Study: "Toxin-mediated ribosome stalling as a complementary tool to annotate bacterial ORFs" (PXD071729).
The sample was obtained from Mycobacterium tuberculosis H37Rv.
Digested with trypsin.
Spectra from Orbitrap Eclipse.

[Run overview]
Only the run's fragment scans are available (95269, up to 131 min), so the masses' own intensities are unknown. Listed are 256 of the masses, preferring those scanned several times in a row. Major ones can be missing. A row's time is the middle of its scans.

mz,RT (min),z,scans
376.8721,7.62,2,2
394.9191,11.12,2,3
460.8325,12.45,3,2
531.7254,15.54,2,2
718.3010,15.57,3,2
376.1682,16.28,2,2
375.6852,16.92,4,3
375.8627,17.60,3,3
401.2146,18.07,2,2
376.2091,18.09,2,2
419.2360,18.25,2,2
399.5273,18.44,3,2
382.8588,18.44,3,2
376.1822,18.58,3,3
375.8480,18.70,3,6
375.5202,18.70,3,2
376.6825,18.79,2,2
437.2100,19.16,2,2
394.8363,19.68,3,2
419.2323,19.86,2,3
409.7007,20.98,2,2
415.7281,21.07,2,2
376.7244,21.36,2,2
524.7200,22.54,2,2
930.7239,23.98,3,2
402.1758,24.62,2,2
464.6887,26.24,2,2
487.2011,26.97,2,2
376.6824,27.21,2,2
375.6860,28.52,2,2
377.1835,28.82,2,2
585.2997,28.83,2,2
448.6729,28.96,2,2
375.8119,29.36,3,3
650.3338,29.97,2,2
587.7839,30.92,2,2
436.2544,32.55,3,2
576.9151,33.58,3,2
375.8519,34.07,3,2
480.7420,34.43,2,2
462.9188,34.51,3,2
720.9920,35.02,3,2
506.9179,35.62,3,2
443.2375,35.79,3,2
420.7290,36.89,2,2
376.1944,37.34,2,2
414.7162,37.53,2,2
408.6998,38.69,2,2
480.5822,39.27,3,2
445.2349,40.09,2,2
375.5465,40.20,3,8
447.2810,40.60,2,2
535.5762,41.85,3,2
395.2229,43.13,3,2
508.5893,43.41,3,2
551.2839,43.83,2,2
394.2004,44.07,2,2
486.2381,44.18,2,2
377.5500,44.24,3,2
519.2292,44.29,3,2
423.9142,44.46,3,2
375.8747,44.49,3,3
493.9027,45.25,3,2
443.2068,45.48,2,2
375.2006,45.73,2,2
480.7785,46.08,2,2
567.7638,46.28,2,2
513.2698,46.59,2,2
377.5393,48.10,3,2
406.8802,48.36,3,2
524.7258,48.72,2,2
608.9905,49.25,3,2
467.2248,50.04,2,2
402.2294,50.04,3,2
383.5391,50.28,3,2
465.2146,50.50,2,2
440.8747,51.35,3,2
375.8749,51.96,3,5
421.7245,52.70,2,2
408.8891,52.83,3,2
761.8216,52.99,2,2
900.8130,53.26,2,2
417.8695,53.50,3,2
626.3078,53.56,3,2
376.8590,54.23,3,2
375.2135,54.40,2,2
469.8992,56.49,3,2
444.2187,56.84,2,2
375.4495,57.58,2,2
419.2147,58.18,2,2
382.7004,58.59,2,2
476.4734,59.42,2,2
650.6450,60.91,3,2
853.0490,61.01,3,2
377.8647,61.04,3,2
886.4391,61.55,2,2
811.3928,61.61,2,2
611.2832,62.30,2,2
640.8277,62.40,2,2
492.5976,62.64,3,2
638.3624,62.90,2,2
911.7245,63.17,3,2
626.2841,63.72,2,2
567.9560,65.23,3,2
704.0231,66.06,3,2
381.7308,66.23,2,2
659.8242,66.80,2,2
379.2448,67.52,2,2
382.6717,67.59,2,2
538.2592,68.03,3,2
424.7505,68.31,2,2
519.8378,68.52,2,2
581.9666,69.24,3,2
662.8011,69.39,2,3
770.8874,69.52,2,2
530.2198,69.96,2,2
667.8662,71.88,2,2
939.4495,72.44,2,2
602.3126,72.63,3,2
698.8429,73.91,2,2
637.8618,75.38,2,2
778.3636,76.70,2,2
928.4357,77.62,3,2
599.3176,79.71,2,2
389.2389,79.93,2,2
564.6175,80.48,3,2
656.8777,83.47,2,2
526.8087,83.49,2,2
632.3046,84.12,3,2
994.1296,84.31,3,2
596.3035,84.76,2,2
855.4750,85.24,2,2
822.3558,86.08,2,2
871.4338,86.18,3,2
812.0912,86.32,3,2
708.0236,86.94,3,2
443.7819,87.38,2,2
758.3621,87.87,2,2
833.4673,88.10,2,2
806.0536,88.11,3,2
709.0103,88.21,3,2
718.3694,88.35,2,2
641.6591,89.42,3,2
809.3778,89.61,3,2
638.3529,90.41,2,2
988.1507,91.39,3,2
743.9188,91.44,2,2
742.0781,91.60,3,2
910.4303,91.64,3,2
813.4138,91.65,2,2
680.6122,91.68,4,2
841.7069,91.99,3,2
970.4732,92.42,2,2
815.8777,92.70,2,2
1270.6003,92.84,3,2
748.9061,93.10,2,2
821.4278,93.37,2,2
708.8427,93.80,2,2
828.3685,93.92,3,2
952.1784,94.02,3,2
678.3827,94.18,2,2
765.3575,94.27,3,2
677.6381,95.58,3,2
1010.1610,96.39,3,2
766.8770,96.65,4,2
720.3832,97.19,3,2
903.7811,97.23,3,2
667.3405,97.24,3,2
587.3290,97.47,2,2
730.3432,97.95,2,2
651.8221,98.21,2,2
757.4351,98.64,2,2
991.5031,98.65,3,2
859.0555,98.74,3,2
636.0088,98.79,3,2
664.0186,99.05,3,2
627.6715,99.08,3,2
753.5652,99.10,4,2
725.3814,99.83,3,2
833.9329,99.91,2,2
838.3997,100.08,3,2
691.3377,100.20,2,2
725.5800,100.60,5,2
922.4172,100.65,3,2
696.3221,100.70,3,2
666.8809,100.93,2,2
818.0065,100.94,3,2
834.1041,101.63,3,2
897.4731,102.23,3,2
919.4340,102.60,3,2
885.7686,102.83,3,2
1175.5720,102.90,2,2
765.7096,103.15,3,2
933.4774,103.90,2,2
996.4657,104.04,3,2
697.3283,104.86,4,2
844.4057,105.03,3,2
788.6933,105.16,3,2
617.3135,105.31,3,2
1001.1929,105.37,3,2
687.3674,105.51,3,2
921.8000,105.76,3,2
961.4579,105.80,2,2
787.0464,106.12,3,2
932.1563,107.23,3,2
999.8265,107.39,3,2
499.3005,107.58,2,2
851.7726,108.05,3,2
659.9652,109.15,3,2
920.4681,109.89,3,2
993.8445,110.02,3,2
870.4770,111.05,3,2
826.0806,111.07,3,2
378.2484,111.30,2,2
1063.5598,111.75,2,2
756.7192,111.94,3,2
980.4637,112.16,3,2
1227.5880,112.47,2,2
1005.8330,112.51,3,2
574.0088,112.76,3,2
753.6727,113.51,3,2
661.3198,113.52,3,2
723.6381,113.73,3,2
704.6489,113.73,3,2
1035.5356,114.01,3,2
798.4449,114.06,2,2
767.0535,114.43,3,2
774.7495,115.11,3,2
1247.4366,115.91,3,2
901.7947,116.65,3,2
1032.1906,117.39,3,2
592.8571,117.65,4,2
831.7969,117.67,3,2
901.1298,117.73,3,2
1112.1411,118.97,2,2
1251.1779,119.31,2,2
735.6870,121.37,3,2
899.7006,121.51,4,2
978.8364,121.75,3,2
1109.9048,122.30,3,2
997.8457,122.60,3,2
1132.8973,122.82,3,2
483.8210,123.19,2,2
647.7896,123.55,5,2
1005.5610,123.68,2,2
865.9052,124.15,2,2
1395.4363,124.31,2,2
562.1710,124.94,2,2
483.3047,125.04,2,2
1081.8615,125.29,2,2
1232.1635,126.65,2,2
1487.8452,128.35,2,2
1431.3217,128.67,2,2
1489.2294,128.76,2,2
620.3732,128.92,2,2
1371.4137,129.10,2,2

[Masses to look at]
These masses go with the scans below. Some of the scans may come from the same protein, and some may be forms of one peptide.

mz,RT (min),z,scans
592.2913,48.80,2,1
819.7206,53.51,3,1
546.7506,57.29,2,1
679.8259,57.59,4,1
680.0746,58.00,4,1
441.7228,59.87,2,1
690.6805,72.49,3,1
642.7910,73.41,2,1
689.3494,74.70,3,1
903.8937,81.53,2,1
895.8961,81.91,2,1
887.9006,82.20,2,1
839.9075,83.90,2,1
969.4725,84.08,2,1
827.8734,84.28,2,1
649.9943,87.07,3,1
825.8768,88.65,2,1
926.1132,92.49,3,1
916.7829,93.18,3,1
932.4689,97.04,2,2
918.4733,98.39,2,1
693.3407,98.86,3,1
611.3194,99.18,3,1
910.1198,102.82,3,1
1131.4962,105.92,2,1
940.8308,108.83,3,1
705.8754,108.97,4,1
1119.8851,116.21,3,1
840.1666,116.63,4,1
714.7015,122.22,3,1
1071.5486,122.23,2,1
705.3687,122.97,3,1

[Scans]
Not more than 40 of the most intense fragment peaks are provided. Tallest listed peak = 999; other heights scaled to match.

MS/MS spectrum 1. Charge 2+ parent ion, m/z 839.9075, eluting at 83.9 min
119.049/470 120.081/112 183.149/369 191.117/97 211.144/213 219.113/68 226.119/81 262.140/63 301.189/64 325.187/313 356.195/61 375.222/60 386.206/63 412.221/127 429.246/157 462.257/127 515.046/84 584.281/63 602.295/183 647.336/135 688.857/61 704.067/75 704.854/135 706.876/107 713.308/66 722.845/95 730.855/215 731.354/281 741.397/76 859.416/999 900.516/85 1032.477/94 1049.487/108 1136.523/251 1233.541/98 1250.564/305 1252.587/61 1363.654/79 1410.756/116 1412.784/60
Candidate sequences:
#1 FAPLNSW(kyn)PDNASLDK, 90%
From: Catalase-peroxidase (katG, P9WIE5)
Interpreted peaks: 120.08 (imm. F), 183.15 (int(PL-28)), 191.12 (a2), 211.14 (int(PL)), 219.11 (b2), 262.14 (y2), 325.19 (int(PLN)), 375.22 (y3), 386.21 (int(NASL)), 412.22 (int(PLNS)), 429.25 (b4), 462.26 (y4), 602.30 (int(PLNSW(kyn))), 647.34 (y6), 730.86 (y13^2+), 731.35 (y13^2+ 13C), 859.42 (y8), 1032.48 (b9), 1049.49 (y9), 1136.52 (y10), 1233.54 (y11-17), 1250.56 (y11), 1363.65 (y12)

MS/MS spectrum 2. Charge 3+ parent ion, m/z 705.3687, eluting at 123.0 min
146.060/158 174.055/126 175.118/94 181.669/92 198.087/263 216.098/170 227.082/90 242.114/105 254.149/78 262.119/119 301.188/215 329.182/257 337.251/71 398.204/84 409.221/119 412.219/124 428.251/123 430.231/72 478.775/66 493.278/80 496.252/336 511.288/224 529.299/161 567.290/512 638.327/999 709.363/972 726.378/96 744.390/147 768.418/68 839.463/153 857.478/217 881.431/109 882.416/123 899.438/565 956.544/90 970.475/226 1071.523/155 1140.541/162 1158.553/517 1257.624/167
Candidate sequences:
#1 ASGLTVSQLVSTAW(kyn)AAASSFR, 90%
From: Catalase-peroxidase (katG, P9WIE5)
Interpreted peaks: 175.12 (y1), 198.09 (b3-18), 216.10 (b3), 262.12 (int(AW(kyn))), 301.19 (a4), 329.18 (b4), 409.22 (y3), 412.22 (b5-18), 428.25 (int(VSQL)), 430.23 (b5), 496.25 (y4), 511.29 (b6-18), 529.30 (b6), 567.29 (y5), 638.33 (y6), 709.36 (y7), 726.38 (b8-18), 744.39 (b8), 839.46 (b9-18), 857.48 (b9), 881.43 (y8-18), 882.42 (y8-17), 899.44 (y8), 956.54 (b10), 970.48 (y9), 1071.52 (y10), 1140.54 (y11-18), 1158.55 (y11), 1257.62 (y12)

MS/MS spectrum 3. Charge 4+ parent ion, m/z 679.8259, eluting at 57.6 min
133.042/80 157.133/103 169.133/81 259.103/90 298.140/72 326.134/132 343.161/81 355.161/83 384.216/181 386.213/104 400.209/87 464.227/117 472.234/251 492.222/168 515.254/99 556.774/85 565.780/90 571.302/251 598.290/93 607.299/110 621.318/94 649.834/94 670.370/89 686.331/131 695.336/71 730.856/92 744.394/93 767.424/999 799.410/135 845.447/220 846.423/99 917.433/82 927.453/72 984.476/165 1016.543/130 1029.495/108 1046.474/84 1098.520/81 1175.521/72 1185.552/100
Candidate sequences:
#1 PEQHPPITETTTGAASNGC(cam)PVVGHMK, 99%
From: Catalase-peroxidase (katG, P9WIE5)
Interpreted peaks: 133.04 (imm. C(cam)), 259.10 (int(SNG)), 355.16 (b3), 384.22 (y7^2+), 400.21 (b7^2+), 464.23 (y8^2+), 472.23 (y4), 492.22 (b4), 515.25 (b9^2+), 556.77 (b10-18^2+), 565.78 (b10^2+), 571.30 (y5), 607.30 (b11-18^2+), 621.32 (int(PVVGHM)), 670.37 (y6), 686.33 (b6), 695.34 (b13^2+), 730.86 (b14^2+), 767.42 (y7), 799.41 (b7), 927.45 (y8), 984.48 (y9), 1029.50 (b9), 1098.52 (y10), 1185.55 (y11)

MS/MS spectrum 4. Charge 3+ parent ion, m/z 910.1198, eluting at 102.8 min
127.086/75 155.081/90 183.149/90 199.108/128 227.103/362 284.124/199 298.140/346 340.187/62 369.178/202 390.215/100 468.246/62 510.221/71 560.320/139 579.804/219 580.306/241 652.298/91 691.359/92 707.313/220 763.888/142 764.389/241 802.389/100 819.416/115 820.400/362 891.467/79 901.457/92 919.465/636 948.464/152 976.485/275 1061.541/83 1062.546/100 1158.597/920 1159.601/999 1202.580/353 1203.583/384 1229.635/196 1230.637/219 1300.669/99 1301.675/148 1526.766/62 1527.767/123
Candidate sequences:
#1 THGAGPADLVGPEPEAAPLEQMGLGWK, 99%
From: Catalase-peroxidase (katG, P9WIE5)
Interpreted peaks: 127.09 (int(GP-28)), 155.08 (int(GP)), 199.11 (int(PE-28)), 227.10 (int(PE)), 284.12 (int(PAD)), 298.14 (int(PEA)), 340.19 (int(PLE)), 369.18 (int(PEAA)), 390.22 (y3), 468.25 (int(PLEQ)), 560.32 (y5), 579.80 (y10^2+), 580.31 (y10^2+ 13C), 691.36 (y6), 707.31 (b8), 763.89 (y14^2+), 764.39 (y14^2+ 13C), 802.39 (b9-18), 819.42 (y7), 820.40 (b9), 891.47 (a10), 901.46 (b10-18), 919.47 (b10), 948.46 (y8), 976.49 (b11), 1061.54 (y9), 1062.55 (y9 13C), 1158.60 (y10), 1159.60 (y10 13C), 1202.58 (b13), 1203.58 (b13 13C), 1229.64 (y11), 1230.64 (y11 13C), 1300.67 (y12), 1301.68 (y12 13C), 1526.77 (y14)

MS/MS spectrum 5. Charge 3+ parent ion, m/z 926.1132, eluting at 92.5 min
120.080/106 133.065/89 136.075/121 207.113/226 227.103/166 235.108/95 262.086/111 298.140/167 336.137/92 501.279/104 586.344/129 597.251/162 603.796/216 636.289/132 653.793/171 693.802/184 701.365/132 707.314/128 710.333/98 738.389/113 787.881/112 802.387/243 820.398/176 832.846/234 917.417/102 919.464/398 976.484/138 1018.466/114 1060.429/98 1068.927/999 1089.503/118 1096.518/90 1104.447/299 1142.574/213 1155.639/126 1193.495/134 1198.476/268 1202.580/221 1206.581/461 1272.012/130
Candidate sequences:
#1 THGAGPADLVGPEPEAAPLEQM(ox)GLGW(diox)K, 25%
From: Catalase-peroxidase (katG, P9WIE5), if the peptide is right
Interpreted peaks: 298.14 (int(PEA)), 603.80 (y10^2+), 707.31 (b8), 787.88 (y14^2+), 802.39 (b9-18), 820.40 (b9), 919.46 (b10), 976.48 (b11), 1202.58 (b13), 1206.58 (y10)

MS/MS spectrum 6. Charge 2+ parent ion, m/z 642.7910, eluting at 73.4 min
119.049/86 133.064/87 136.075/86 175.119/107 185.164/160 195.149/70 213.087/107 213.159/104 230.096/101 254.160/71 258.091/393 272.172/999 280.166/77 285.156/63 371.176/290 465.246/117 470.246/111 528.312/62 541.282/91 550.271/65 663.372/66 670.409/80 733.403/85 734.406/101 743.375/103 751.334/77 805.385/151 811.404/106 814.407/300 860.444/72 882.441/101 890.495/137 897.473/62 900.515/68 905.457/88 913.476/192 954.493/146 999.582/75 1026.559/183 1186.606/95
Candidate sequences:
#1 AGNC(cam)ALESMGFK, 60%
From: Catalase-peroxidase (katG, P9WIE5), if the peptide is right
Interpreted peaks: 811.40 (y7), 882.44 (y8)

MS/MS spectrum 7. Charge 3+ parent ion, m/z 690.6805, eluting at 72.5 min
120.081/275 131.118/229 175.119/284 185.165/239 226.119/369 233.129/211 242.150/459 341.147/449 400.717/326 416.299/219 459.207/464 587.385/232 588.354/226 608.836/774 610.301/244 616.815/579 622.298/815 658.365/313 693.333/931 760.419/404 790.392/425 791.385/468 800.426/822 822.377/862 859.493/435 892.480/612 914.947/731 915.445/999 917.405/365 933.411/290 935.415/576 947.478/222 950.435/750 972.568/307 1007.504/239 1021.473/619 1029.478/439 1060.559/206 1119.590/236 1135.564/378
Candidate sequences:
#1 LQPQVGW(kyn)EVNDPDGDLRK, 35%
From: Catalase-peroxidase (katG, P9WIE5), if the peptide is right
Interpreted peaks: 242.15 (b2), 400.72 (y7^2+), 416.30 (y3), 588.35 (y5), 610.30 (y16^3+), 800.43 (y7), 914.95 (y16^2+), 915.45 (y8)

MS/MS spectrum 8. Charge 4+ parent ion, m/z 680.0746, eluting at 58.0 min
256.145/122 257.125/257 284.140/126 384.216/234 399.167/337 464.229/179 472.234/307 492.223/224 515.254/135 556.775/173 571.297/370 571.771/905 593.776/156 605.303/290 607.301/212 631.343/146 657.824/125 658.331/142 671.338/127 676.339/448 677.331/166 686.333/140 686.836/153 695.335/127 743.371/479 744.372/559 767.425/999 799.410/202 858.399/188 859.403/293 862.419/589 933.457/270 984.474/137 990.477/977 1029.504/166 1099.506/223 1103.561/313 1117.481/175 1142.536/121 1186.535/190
Against scan 3, this peptide measures about 0.99 Da heavier. The peaks in common include scan 3's b9^2+, b13^2+, y4, y5, y7, y7^2+, y8^2+ and y9. Moved by the same mass: scan 3's y10 to 1099.51, y11 to 1186.54.
Candidate sequences:
#1 PEQHPPITETTTGAASN(deam)GC(cam)PVVGHMK, 90%
From: Catalase-peroxidase (katG, P9WIE5)
Interpreted peaks: 384.22 (y7^2+), 464.23 (y8^2+), 472.23 (y4), 492.22 (b4), 515.25 (b9^2+), 556.78 (b10-18^2+), 571.30 (y5), 593.78 (y11^2+), 607.30 (b11-18^2+), 657.82 (b12-18^2+), 658.33 (a6), 686.33 (b6), 695.34 (b13^2+), 767.43 (y7), 799.41 (b7), 858.40 (b17-18^2+), 984.47 (y9), 1029.50 (b9), 1099.51 (y10), 1186.54 (y11)

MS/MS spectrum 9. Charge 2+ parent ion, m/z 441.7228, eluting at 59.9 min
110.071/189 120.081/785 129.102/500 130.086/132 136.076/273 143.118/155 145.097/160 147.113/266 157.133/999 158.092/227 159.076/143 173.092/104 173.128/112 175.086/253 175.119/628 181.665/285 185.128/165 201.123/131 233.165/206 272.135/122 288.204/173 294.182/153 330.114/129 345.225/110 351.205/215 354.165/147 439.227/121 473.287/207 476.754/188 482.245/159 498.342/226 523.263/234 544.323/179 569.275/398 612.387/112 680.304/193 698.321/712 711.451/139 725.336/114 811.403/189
Candidate sequences:
#1 ALESMGFK, 99%
From: Catalase-peroxidase (katG, P9WIE5)
Interpreted peaks: 120.08 (imm. F), 129.10 (y1-18), 130.09 (y1-17), 147.11 (y1), 157.13 (a2), 185.13 (b2), 294.18 (y2), 351.21 (y3), 482.25 (y4), 569.28 (y5), 680.30 (y6-18), 698.32 (y6), 811.40 (y7)

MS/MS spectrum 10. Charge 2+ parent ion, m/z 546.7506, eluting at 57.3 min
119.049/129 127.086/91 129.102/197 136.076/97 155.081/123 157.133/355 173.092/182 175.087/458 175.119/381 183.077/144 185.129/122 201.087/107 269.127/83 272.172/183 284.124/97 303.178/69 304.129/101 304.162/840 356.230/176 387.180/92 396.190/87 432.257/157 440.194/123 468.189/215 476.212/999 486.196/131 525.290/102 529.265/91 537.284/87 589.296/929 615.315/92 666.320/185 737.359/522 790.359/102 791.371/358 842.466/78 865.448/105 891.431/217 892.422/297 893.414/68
Candidate sequences:
#1 EATW(ox)LGDER, 90%
From: Catalase-peroxidase (katG, P9WIE5)
Interpreted peaks: 173.09 (a2), 175.12 (y1), 183.08 (b2-18), 201.09 (b2), 284.12 (b3-18), 304.13 (int(TW(ox))), 304.16 (y2), 387.18 (y6-18^2+), 396.19 (y6^2+), 476.21 (y4), 486.20 (b4-18), 589.30 (y5), 791.37 (y6), 892.42 (y7)

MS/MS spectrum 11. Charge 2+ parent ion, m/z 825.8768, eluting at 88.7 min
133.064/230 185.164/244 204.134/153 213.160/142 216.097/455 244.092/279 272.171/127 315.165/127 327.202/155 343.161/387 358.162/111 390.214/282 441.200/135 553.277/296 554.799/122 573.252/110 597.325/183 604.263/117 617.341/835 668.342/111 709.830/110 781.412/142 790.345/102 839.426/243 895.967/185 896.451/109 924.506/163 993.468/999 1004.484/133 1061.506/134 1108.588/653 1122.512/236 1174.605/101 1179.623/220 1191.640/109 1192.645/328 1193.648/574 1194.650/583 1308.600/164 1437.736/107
Candidate sequences:
#1 VDQWEPDEVYWGK, 99%
From: Catalase-peroxidase (katG, P9WIE5)
Interpreted peaks: 204.13 (y2), 315.17 (a3), 343.16 (b3), 390.21 (y3), 441.20 (int(PDEV)), 553.28 (y4), 604.26 (int(PDEVY)), 790.35 (int(PDEVYW)), 993.47 (y8), 1122.51 (y9), 1308.60 (y10)
Probable co-eluting peptide: SQVEEIIGQGQQAPSGHIPFTPR, 3+, precursor 826.09. Ions: 216.10 (b2), 272.17 (y2), 573.25 (b5), 617.34 (y5), 924.51 (y8), 1108.59 (y10), 1179.62 (y11)

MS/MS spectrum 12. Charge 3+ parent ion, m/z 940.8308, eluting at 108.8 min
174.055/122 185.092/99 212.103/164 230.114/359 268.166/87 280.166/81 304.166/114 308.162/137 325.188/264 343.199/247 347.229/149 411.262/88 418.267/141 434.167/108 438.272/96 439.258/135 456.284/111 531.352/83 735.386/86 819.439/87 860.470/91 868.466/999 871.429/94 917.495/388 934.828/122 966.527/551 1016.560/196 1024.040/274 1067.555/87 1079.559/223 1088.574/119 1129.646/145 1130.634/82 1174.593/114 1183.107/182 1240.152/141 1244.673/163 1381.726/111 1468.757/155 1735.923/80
Candidate sequences:
#1 QTLLW(kyn)QDPVPAVSHDLVGEAEIASLK, 90%
From: Catalase-peroxidase (katG, P9WIE5)
Interpreted peaks: 212.10 (b2-18), 230.11 (b2), 268.17 (int(VPA)), 304.17 (int(LW(kyn))), 325.19 (b3-18), 343.20 (b3), 347.23 (y3), 418.27 (y4), 434.17 (int(W(kyn)QD)), 438.27 (b4-18), 439.26 (b4-17), 456.28 (b4), 531.35 (y5), 860.47 (y8), 868.47 (y17^2+), 871.43 (b7-18), 917.50 (y9), 934.83 (precursor-18^3+), 966.53 (y19^2+), 1016.56 (y10), 1024.04 (y20^2+), 1067.56 (b9-18), 1079.56 (y21-17^2+), 1129.65 (y11), 1174.59 (y22-17^2+), 1183.11 (y22^2+), 1244.67 (y12), 1381.73 (y13), 1468.76 (y14), 1735.92 (y17)

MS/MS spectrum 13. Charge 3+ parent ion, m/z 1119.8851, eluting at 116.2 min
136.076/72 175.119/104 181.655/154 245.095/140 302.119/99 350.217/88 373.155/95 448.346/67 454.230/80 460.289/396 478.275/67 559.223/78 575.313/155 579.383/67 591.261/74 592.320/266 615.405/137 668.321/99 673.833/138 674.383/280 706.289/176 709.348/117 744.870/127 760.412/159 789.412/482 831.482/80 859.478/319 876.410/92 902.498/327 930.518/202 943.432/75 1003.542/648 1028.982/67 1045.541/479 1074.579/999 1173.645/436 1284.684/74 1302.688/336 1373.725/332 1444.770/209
Candidate sequences:
#1 VLHQNPAVADPM(ox)GAAFDYAAEVATIDVDALTR, 99%
From: Catalase-peroxidase (katG, P9WIE5)
Interpreted peaks: 136.08 (imm. Y), 175.12 (y1), 245.10 (int(PM(ox))), 302.12 (int(PM(ox)G)), 350.22 (b3), 373.16 (int(PM(ox)GA)), 454.23 (int(PAVAD)), 460.29 (y4), 478.28 (b4), 575.31 (y5), 591.26 (int(PM(ox)GAAF)), 592.32 (b5), 673.83 (b13^2+), 674.38 (y6), 709.35 (b14^2+), 744.87 (b15^2+), 760.41 (b7), 789.41 (y7), 831.48 (a8), 859.48 (b8), 902.50 (y8), 930.52 (b9), 1003.54 (y9), 1045.54 (b10), 1074.58 (y10), 1173.65 (y11), 1284.68 (y12-18), 1302.69 (y12), 1373.73 (y13), 1444.77 (y14)

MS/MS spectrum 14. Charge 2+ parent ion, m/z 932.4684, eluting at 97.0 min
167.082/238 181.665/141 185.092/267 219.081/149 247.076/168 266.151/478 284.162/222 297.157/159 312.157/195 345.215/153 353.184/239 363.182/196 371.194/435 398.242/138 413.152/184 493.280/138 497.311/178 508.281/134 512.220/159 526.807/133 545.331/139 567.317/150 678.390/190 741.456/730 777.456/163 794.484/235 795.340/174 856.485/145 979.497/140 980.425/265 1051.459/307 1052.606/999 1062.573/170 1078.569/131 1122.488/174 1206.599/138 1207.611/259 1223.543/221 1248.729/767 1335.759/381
Candidate sequences: no peptide assigned

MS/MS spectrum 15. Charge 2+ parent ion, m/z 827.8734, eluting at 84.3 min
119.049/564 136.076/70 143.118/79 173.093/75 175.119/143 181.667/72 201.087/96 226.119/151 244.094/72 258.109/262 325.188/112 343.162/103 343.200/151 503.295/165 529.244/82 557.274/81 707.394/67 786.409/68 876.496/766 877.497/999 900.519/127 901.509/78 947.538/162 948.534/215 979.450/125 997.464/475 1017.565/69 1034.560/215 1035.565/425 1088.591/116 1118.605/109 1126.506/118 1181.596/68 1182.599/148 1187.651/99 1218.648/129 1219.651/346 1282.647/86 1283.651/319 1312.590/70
Candidate sequences:
#1 VDQWEPDEVYW(kyn)GK, 35%
From: Catalase-peroxidase (katG, P9WIE5), if the peptide is right
Interpreted peaks: 136.08 (imm. Y), 343.16 (b3), 529.24 (b4), 557.27 (y4), 979.45 (y8-18), 997.46 (y8), 1126.51 (y9), 1312.59 (y10)

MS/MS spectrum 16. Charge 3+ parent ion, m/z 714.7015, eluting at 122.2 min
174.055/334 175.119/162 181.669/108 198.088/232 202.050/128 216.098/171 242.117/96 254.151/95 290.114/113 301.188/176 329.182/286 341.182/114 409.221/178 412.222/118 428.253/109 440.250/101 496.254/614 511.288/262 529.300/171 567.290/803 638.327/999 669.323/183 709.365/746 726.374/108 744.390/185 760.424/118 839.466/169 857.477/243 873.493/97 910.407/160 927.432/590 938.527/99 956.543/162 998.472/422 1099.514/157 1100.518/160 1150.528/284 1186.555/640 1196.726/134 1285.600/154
Relative to scan 2, the neutral mass is about 28.00 Da heavier. The peaks in common include that scan's b9, b10, y1, y3, y4, y5, y6 and y7. Shifted by that mass: scan 2's y8 to 927.43, y9 to 998.47, y10 to 1099.51, y11 to 1186.56.
Candidate sequences:
#1 ASGLTVSQLVSTAW(diox)AAASSFR, 90%
From: Catalase-peroxidase (katG, P9WIE5)
Interpreted peaks: 175.12 (y1), 198.09 (b3-18), 216.10 (b3), 290.11 (int(AW(diox))), 301.19 (a4), 329.18 (b4), 409.22 (y3), 412.22 (b5-18), 428.25 (int(VSQL)), 496.25 (y4), 511.29 (b6-18), 529.30 (b6), 567.29 (y5), 638.33 (y6), 709.37 (y7), 726.37 (b8-18), 744.39 (b8), 839.47 (b9-18), 857.48 (b9), 910.41 (y8-17), 927.43 (y8), 938.53 (b10-18), 956.54 (b10), 998.47 (y9), 1099.51 (y10), 1100.52 (y10 13C), 1186.56 (y11)

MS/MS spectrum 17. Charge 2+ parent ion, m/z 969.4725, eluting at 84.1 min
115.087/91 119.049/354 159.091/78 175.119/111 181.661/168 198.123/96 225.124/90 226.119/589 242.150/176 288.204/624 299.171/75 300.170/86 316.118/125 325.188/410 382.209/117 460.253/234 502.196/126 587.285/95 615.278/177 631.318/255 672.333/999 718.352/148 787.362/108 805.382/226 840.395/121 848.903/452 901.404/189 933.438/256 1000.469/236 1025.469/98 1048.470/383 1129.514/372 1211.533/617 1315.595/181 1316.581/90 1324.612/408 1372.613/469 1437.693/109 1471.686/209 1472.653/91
Candidate sequences:
#1 LQPQVGWEVNDPDGDLR, 99%
From: Catalase-peroxidase (katG, P9WIE5)
Interpreted peaks: 159.09 (imm. W), 175.12 (y1), 198.12 (int(QP-28)), 225.12 (b2-17), 226.12 (int(QP)), 242.15 (b2), 288.20 (y2), 325.19 (int(PQV)), 382.21 (int(PQVG)), 460.25 (y4), 672.33 (y6), 787.36 (y7), 840.40 (y15-17^2+), 848.90 (y15^2+), 901.40 (y8), 1000.47 (y9), 1129.51 (y10), 1315.60 (y11), 1372.61 (y12), 1471.69 (y13)
Probable co-eluting peptide: ADEWLLYDQSSPSASGGR, 2+, precursor 969.95. Ions: 316.12 (b3), 502.20 (b4), 615.28 (b5), 631.32 (y7), 718.35 (y8), 805.38 (y9), 933.44 (y10), 1048.47 (y11), 1211.53 (y12), 1324.61 (y13), 1437.69 (y14)

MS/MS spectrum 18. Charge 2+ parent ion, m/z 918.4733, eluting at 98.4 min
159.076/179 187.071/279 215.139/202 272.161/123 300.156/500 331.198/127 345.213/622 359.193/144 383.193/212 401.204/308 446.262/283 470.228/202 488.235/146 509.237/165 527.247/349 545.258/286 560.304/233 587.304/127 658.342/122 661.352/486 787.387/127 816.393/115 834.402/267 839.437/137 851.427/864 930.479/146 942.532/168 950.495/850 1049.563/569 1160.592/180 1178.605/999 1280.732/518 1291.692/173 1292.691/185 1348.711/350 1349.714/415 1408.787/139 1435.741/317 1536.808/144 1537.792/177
Candidate sequences:
#1 DAITSGIEVVW(kyn)TNTPTK, 90%
From: Catalase-peroxidase (katG, P9WIE5)
Interpreted peaks: 159.08 (a2), 187.07 (b2), 215.14 (int(IT)), 272.16 (a3), 300.16 (b3), 345.21 (y3), 359.19 (int(ITSG)), 383.19 (b4-18), 401.20 (b4), 446.26 (y4), 470.23 (b5-18), 488.24 (b5), 527.25 (b6-18), 545.26 (b6), 560.30 (y5), 658.34 (b7), 661.35 (y6), 787.39 (b8), 834.40 (y7-17), 851.43 (y7), 950.50 (y8), 1049.56 (y9), 1160.59 (y10-18), 1178.61 (y10), 1291.69 (y11), 1292.69 (y11 13C), 1348.71 (y12), 1349.71 (y12 13C), 1435.74 (y13)

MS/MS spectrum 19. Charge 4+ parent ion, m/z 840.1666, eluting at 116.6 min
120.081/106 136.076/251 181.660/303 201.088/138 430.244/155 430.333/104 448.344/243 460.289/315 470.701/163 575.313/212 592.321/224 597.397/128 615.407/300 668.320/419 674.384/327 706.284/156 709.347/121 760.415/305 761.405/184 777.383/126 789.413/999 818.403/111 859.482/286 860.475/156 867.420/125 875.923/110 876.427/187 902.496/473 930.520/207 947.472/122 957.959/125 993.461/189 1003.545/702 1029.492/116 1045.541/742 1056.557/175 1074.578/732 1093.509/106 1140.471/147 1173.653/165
The same neutral mass as scan 13, in a different charge state and at about the same time. The peaks in common include scan 13's y4, y5, y6, y7, y8, y9, y10 and y11.
Candidate sequences:
#1 VLHQNPAVADPM(ox)GAAFDYAAEVATIDVDALTR, 99%
From: Catalase-peroxidase (katG, P9WIE5)
Interpreted peaks: 120.08 (imm. F), 136.08 (imm. Y), 201.09 (int(AE)), 430.24 (b8^2+), 460.29 (y4), 575.31 (y5), 592.32 (b5), 674.38 (y6), 709.35 (b14^2+), 760.42 (b7), 789.41 (y7), 818.40 (b16^2+), 859.48 (b8), 875.92 (b17^2+), 876.43 (b17^2+ 13C), 902.50 (y8), 930.52 (b9), 1003.55 (y9), 1045.54 (b10), 1074.58 (y10), 1173.65 (y11)

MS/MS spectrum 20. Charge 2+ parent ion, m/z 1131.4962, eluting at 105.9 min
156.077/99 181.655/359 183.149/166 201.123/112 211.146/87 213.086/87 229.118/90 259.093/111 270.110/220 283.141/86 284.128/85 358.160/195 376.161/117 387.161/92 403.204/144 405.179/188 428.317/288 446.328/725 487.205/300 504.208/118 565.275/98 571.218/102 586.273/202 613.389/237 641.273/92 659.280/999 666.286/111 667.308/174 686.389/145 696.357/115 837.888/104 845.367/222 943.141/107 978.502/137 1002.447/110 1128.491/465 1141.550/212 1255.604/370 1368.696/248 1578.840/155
Candidate sequences:
#1 DIEEVMTTSQPWWPADYGH, 99%
From: Catalase-peroxidase (katG, P9WIE5)
Interpreted peaks: 156.08 (y1), 201.12 (a2), 229.12 (b2), 358.16 (b3), 376.16 (y3), 487.21 (b4), 504.21 (int(PADYG)), 586.27 (b5), 641.27 (y6-18), 659.28 (y6), 845.37 (y7), 1128.49 (y9)

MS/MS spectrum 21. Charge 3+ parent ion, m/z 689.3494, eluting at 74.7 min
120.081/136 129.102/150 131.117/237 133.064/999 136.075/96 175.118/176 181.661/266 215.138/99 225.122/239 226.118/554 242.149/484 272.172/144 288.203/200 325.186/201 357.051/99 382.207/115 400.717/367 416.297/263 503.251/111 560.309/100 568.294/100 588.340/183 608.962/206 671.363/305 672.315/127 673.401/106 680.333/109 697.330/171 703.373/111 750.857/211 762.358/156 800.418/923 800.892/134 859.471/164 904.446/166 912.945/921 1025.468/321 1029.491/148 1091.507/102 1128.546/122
Against scan 17, this peptide measures about 128.10 Da heavier. Recurring here: scan 17's b2. Moved by the same mass: scan 17's y2 to 416.30 (y3 here), y4 to 588.34 (y5 here), y6 to 800.42 (y7 here), y8 to 1029.49 (y9 here), y9 to 1128.55 (y10 here).
Candidate sequences:
#1 LQPQVGWEVNDPDGDLRK, 90%
From: Catalase-peroxidase (katG, P9WIE5)
Interpreted peaks: 129.10 (y1-18), 225.12 (b2-17), 226.12 (int(QP)), 242.15 (b2), 325.19 (int(PQV)), 382.21 (int(PQVG)), 400.72 (y7^2+), 416.30 (y3), 588.34 (y5), 608.96 (y16^3+), 697.33 (int(PQVGWE)), 703.37 (y6), 750.86 (y13^2+), 800.42 (y7), 904.45 (y16-17^2+), 912.95 (y16^2+), 1029.49 (y9), 1128.55 (y10)

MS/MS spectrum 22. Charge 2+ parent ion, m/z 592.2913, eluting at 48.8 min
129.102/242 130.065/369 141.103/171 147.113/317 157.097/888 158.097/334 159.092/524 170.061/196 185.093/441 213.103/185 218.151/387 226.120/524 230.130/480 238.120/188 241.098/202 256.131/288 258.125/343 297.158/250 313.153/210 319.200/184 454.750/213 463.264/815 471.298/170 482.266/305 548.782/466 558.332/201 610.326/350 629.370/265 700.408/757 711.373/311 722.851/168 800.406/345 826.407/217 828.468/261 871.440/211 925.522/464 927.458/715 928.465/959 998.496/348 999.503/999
Candidate sequences:
#1 SPAGAW(kyn)QYTAK, 90%
From: Catalase-peroxidase (katG, P9WIE5)
Interpreted peaks: 129.10 (y1-18), 147.11 (y1), 157.10 (a2), 159.09 (imm. W), 185.09 (b2), 218.15 (y2), 226.12 (int(PAG)), 238.12 (b3-18), 256.13 (b3), 297.16 (y5-17^2+), 313.15 (b4), 319.20 (y3), 482.27 (y4), 548.78 (y10^2+), 610.33 (y5), 800.41 (y6), 871.44 (y7), 928.47 (y8), 999.50 (y9)

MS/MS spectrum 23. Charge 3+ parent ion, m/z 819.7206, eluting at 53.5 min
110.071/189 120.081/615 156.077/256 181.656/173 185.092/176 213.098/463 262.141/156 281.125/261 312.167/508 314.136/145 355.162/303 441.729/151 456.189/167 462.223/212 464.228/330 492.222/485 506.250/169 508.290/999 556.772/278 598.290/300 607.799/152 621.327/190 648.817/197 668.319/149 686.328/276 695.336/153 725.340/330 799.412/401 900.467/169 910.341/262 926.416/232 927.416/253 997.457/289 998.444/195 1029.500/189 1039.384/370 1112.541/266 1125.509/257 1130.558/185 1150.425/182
Compared with scan 3, this peptide measures about 259.13 Da lighter. Shared peaks include that scan's b3, b4, b6, b7, b9 and b13^2+. Moved by the same mass: scan 3's y4 to 213.10 (y2 here), y5 to 312.17 (y3 here), y7 to 508.29 (y5 here), y8 to 668.32 (y6 here), y9 to 725.34 (y7 here).
Candidate sequences:
#1 PEQHPPITETTTGAASNGC(cam)PVVGH, 99%
From: Catalase-peroxidase (katG, P9WIE5)
Interpreted peaks: 110.07 (imm. H), 156.08 (y1), 213.10 (y2), 312.17 (y3), 355.16 (b3), 441.73 (b8-18^2+), 464.23 (a4), 492.22 (b4), 506.25 (b9-18^2+), 508.29 (y5), 556.77 (b10-18^2+), 668.32 (y6), 686.33 (b6), 695.34 (b13^2+), 725.34 (y7), 799.41 (b7), 900.47 (b8), 926.42 (y9), 927.42 (y9 13C), 997.46 (y10), 1029.50 (b9), 1112.54 (b10-18), 1125.51 (y12), 1130.56 (b10)

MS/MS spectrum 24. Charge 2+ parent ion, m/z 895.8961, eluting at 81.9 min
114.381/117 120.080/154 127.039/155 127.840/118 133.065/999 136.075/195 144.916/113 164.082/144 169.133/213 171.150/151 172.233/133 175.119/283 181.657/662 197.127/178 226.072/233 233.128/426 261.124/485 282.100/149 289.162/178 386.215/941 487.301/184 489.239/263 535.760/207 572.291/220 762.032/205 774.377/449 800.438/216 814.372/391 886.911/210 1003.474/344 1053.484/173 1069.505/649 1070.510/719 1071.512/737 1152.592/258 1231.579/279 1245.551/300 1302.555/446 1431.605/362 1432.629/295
Candidate sequences:
#1 YPVEGGGNQDW(ox)WPNR, 70%
From: Catalase-peroxidase (katG, P9WIE5), if the peptide is right
Interpreted peaks: 136.08 (imm. Y), 175.12 (y1), 233.13 (a2), 261.12 (b2), 289.16 (y2), 386.22 (y3), 489.24 (b4), 572.29 (y4), 774.38 (y5), 814.37 (y14^2+), 1245.55 (y10), 1302.56 (y11), 1431.61 (y12)

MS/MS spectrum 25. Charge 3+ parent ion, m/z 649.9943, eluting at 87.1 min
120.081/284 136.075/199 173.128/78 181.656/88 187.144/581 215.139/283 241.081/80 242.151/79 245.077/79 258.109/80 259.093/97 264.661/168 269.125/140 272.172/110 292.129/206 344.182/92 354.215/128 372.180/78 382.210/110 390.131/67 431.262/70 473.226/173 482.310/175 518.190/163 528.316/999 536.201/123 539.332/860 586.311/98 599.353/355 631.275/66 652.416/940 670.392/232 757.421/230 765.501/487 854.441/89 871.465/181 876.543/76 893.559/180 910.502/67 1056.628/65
Candidate sequences:
#1 TLEEIQESFNSAAPGNIK, 99%
From: Catalase-peroxidase (katG, P9WIE5)
Interpreted peaks: 120.08 (imm. F), 187.14 (a2), 215.14 (b2), 241.08 (int(EE-18)), 242.15 (int(IQ)), 258.11 (int(QE)), 259.09 (int(EE)), 264.66 (y5^2+), 269.13 (int(PGN)), 344.18 (b3), 372.18 (int(LEE)), 382.21 (int(PGNI)), 431.26 (y4), 473.23 (b4), 528.32 (y5), 586.31 (b5), 599.35 (y6), 670.39 (y7), 757.42 (y8), 854.44 (y9-17), 871.47 (y9)
Probable co-eluting peptide: EDYQILGPLPR, 2+, precursor 650.85. Ions: 245.08 (b2), 272.17 (y2), 482.31 (y4), 536.20 (b4), 539.33 (y5), 652.42 (y6), 765.50 (y7), 893.56 (y8), 1056.63 (y9)

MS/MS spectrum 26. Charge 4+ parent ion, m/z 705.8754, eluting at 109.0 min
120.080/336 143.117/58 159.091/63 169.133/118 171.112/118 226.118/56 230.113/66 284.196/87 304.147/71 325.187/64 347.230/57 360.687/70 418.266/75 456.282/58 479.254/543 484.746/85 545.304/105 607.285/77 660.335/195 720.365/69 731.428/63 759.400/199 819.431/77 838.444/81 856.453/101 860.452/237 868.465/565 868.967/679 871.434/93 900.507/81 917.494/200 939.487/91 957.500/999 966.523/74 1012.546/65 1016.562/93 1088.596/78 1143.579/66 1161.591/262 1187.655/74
Candidate sequences:
#1 QTLLW(kyn)QDPVPAVSHDLVGEAEIASLK, 40%
From: Catalase-peroxidase (katG, P9WIE5), if the peptide is right
Interpreted peaks: 159.09 (imm. W), 230.11 (b2), 325.19 (b3-18), 347.23 (y3), 418.27 (y4), 456.28 (b4), 545.30 (int(LLW(kyn)Q)), 607.29 (int(PAVSHD)), 731.43 (y7), 868.47 (y17^2+), 868.97 (y17^2+ 13C), 871.43 (b7-18), 917.49 (y9), 966.52 (y19^2+), 1016.56 (y10)

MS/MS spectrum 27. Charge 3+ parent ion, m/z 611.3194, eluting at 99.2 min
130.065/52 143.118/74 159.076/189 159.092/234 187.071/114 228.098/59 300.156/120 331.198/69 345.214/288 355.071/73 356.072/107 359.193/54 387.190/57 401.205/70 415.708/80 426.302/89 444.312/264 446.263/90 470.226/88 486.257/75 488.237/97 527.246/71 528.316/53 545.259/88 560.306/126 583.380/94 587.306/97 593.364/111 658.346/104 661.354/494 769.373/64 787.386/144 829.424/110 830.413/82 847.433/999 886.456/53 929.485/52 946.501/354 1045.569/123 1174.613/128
Compared with scan 18, the neutral mass is about 4.00 Da lighter. Recurring here: scan 18's b5, b6, b7, b8, y3, y4, y5 and y6. Moved by the same mass: that scan's y7 to 847.43, y8 to 946.50, y9 to 1045.57, y10 to 1174.61.
Candidate sequences:
#1 DAITSGIEVVWTNTPTK, 99%
From: Catalase-peroxidase (katG, P9WIE5)
Interpreted peaks: 159.08 (a2), 159.09 (imm. W), 187.07 (b2), 300.16 (b3), 345.21 (y3), 359.19 (int(ITSG)), 387.19 (int(SGIE)), 401.21 (b4), 415.71 (y7-17^2+), 446.26 (y4), 470.23 (b5-18), 488.24 (b5), 527.25 (b6-18), 545.26 (b6), 560.31 (y5), 658.35 (b7), 661.35 (y6), 769.37 (b8-18), 787.39 (b8), 829.42 (y7-18), 830.41 (y7-17), 847.43 (y7), 886.46 (b9), 946.50 (y8), 1045.57 (y9), 1174.61 (y10)

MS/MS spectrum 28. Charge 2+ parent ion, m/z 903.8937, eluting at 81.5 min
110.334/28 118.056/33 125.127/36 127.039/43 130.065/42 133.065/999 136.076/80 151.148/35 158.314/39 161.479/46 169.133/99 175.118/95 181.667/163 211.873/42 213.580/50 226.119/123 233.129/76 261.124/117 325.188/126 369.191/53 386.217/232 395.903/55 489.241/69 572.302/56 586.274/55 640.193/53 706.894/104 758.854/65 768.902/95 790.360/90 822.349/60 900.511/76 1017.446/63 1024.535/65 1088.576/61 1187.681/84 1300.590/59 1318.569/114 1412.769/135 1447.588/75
Candidate sequences:
#1 YPVEGGGNQDW(diox)WPNR, 85%
#2 YPVEGGGNQDWW(diox)PNR, 5%
From: Catalase-peroxidase (katG, P9WIE5)
Interpreted peaks (best match): 136.08 (imm. Y), 175.12 (y1), 233.13 (a2), 261.12 (b2), 369.19 (y3-17), 386.22 (y3), 489.24 (b4), 572.30 (y4), 790.36 (y5), 822.35 (y14^2+), 1017.45 (b10), 1318.57 (y11), 1447.59 (y12)

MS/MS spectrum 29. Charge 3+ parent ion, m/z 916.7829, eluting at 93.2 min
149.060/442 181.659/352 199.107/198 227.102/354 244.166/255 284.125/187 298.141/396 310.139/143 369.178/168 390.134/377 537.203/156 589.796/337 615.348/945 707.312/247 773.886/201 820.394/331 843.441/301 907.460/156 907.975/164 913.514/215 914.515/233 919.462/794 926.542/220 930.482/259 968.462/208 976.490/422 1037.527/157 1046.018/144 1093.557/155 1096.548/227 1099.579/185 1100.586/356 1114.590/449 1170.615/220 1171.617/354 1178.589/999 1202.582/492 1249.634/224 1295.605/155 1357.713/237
Candidate sequences:
#1 THGAGPADLVGPEPEAAPLEQM(ox)GLGW(kyn)K, 35%
From: Catalase-peroxidase (katG, P9WIE5), if the peptide is right
Interpreted peaks: 284.13 (int(PAD)), 298.14 (int(PEA)), 369.18 (int(PEAA)), 589.80 (y10^2+), 707.31 (b8), 773.89 (y14^2+), 820.39 (b9), 919.46 (b10), 968.46 (y8), 976.49 (b11), 1114.59 (y10-64), 1178.59 (y10), 1202.58 (b13), 1249.63 (y11)

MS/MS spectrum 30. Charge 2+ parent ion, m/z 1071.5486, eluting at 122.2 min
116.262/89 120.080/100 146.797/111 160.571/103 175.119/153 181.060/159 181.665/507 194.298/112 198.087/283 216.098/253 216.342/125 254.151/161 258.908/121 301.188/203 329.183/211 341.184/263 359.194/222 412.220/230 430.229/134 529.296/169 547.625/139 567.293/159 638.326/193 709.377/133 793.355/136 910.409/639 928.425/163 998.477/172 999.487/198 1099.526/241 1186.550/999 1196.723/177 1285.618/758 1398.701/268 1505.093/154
Same neutral mass as scan 16, at another charge and at about the same time. Shared peaks include scan 16's b4, b6, y1, y5, y6, y9, y10 and y11.
Candidate sequences:
#1 ASGLTVSQLVSTAW(diox)AAASSFR, 85%
From: Catalase-peroxidase (katG, P9WIE5)
Interpreted peaks: 120.08 (imm. F), 175.12 (y1), 198.09 (b3-18), 216.10 (b3), 301.19 (a4), 329.18 (b4), 359.19 (int(SGLT)), 412.22 (b5-18), 430.23 (b5), 529.30 (b6), 567.29 (y5), 638.33 (y6), 910.41 (y8-17), 998.48 (y9), 999.49 (y9 13C), 1099.53 (y10), 1186.55 (y11), 1285.62 (y12), 1398.70 (y13)

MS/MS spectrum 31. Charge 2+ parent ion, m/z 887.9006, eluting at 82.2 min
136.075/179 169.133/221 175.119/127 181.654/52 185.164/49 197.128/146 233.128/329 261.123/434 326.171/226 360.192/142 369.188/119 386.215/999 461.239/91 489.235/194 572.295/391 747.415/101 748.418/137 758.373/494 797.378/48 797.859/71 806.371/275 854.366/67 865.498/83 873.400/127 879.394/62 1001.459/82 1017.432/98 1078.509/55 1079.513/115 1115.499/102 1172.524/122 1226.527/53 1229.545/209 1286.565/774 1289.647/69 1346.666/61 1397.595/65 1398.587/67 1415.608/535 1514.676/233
Relative to scan 28, the neutral mass is about 31.99 Da lighter. The peaks in common include that scan's b2, b4, b10, y1, y3 and y4. Moved by the same mass, divided by the ion's charge: that scan's y5 to 758.37, y11 to 1286.57, y12 to 1415.61, y14^2+ to 806.37.
Candidate sequences:
#1 YPVEGGGNQDWWPNR, 99%
From: Catalase-peroxidase (katG, P9WIE5)
Interpreted peaks: 136.08 (imm. Y), 169.13 (int(PV-28)), 175.12 (y1), 197.13 (int(PV)), 233.13 (a2), 261.12 (b2), 326.17 (int(PVE)), 360.19 (b3), 369.19 (y3-17), 386.22 (y3), 461.24 (a4), 489.24 (b4), 572.30 (y4), 758.37 (y5), 797.86 (y14-17^2+), 806.37 (y14^2+), 873.40 (y6), 879.39 (precursor-17^2+), 1001.46 (y7), 1017.43 (b10), 1115.50 (y8), 1172.52 (y9), 1229.55 (y10), 1286.57 (y11), 1397.60 (y12-18), 1398.59 (y12-17), 1415.61 (y12), 1514.68 (y13)

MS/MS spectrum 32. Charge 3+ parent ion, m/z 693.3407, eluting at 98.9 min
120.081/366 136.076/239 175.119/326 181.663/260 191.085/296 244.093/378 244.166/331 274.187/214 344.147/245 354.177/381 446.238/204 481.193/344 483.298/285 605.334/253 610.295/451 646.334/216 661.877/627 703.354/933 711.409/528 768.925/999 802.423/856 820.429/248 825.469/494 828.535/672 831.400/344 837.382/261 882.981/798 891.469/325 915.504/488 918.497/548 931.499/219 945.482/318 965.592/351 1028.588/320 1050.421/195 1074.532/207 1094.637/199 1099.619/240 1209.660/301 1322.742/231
Candidate sequences:
#1 MAM(ox)NDVETAALIVGGHTFGK, 65%
#2 M(ox)AMNDVETAALIVGGHTFGK, 25%
From: Catalase-peroxidase (katG, P9WIE5)
Interpreted peaks (best match): 120.08 (imm. F), 344.15 (int(DVE)), 646.33 (y6), 703.35 (y7), 802.42 (y8), 915.50 (y9), 1028.59 (y10), 1050.42 (b10), 1099.62 (y11)
Probable co-eluting peptide: GGEADLDVLDEHGTVLLAVR, 3+, precursor 693.70. Ions: 175.12 (y1), 244.09 (b3), 274.19 (y2), 828.54 (y8), 965.59 (y9), 1094.64 (y10), 1209.66 (y11), 1322.74 (y12)

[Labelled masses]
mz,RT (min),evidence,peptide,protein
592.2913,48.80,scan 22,SPAGAW(kyn)QYTAK,katG
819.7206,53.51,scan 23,PEQHPPITETTTGAASNGC(cam)PVVGH,katG
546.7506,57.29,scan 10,EATW(ox)LGDER,katG
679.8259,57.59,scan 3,PEQHPPITETTTGAASNGC(cam)PVVGHMK,katG
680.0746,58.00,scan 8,PEQHPPITETTTGAASN(deam)GC(cam)PVVGHMK,katG
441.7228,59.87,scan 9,ALESMGFK,katG
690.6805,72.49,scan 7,LQPQVGW(kyn)EVNDPDGDLRK (only a guess),"katG, if the peptide is right"
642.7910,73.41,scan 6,AGNC(cam)ALESMGFK (uncertain),"katG, if the peptide is right"
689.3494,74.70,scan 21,LQPQVGWEVNDPDGDLRK,katG
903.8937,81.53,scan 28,YPVEGGGNQDW(diox)WPNR (site uncertain),katG
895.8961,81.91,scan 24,YPVEGGGNQDW(ox)WPNR (uncertain),"katG, if the peptide is right"
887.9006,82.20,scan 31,YPVEGGGNQDWWPNR,katG
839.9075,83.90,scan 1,FAPLNSW(kyn)PDNASLDK,katG
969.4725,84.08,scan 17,LQPQVGWEVNDPDGDLR,katG
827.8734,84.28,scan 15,VDQWEPDEVYW(kyn)GK (only a guess),"katG, if the peptide is right"
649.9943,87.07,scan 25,TLEEIQESFNSAAPGNIK,katG
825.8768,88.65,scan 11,VDQWEPDEVYWGK,katG
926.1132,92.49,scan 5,THGAGPADLVGPEPEAAPLEQM(ox)GLGW(diox)K (only a guess),"katG, if the peptide is right"
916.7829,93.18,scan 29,THGAGPADLVGPEPEAAPLEQM(ox)GLGW(kyn)K (only a guess),"katG, if the peptide is right"
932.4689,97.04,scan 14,no label,-
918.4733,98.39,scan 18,DAITSGIEVVW(kyn)TNTPTK,katG
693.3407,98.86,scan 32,MAM(ox)NDVETAALIVGGHTFGK (site uncertain),katG
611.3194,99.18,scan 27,DAITSGIEVVWTNTPTK,katG
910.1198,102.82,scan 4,THGAGPADLVGPEPEAAPLEQMGLGWK,katG
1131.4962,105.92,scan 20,DIEEVMTTSQPWWPADYGH,katG
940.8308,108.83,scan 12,QTLLW(kyn)QDPVPAVSHDLVGEAEIASLK,katG
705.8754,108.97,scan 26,QTLLW(kyn)QDPVPAVSHDLVGEAEIASLK (only a guess),"katG, if the peptide is right"
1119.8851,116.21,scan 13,VLHQNPAVADPM(ox)GAAFDYAAEVATIDVDALTR,katG
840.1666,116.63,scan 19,VLHQNPAVADPM(ox)GAAFDYAAEVATIDVDALTR,katG
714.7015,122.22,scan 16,ASGLTVSQLVSTAW(diox)AAASSFR,katG
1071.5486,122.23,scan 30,ASGLTVSQLVSTAW(diox)AAASSFR,katG
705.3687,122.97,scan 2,ASGLTVSQLVSTAW(kyn)AAASSFR,katG

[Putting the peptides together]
- Scans 1, 2, 3, 4, 8, 9, 10, 11, 12, 13, 16, 17, 18, 19, 20, 21, 22, 23, 25, 27, 28, 30, 31 and 32: 18 peptides of Catalase-peroxidase (katG, P9WIE5). These scans cover residues 2-42, 47-97, 129-143, 172-179, 188-209, 255-301, 311-327, 346-356, 434-459, 464-484, 499-516 and 520-537 of its 740 residues. Scans 5, 6, 7, 15, 24, 26 and 29 may belong here too.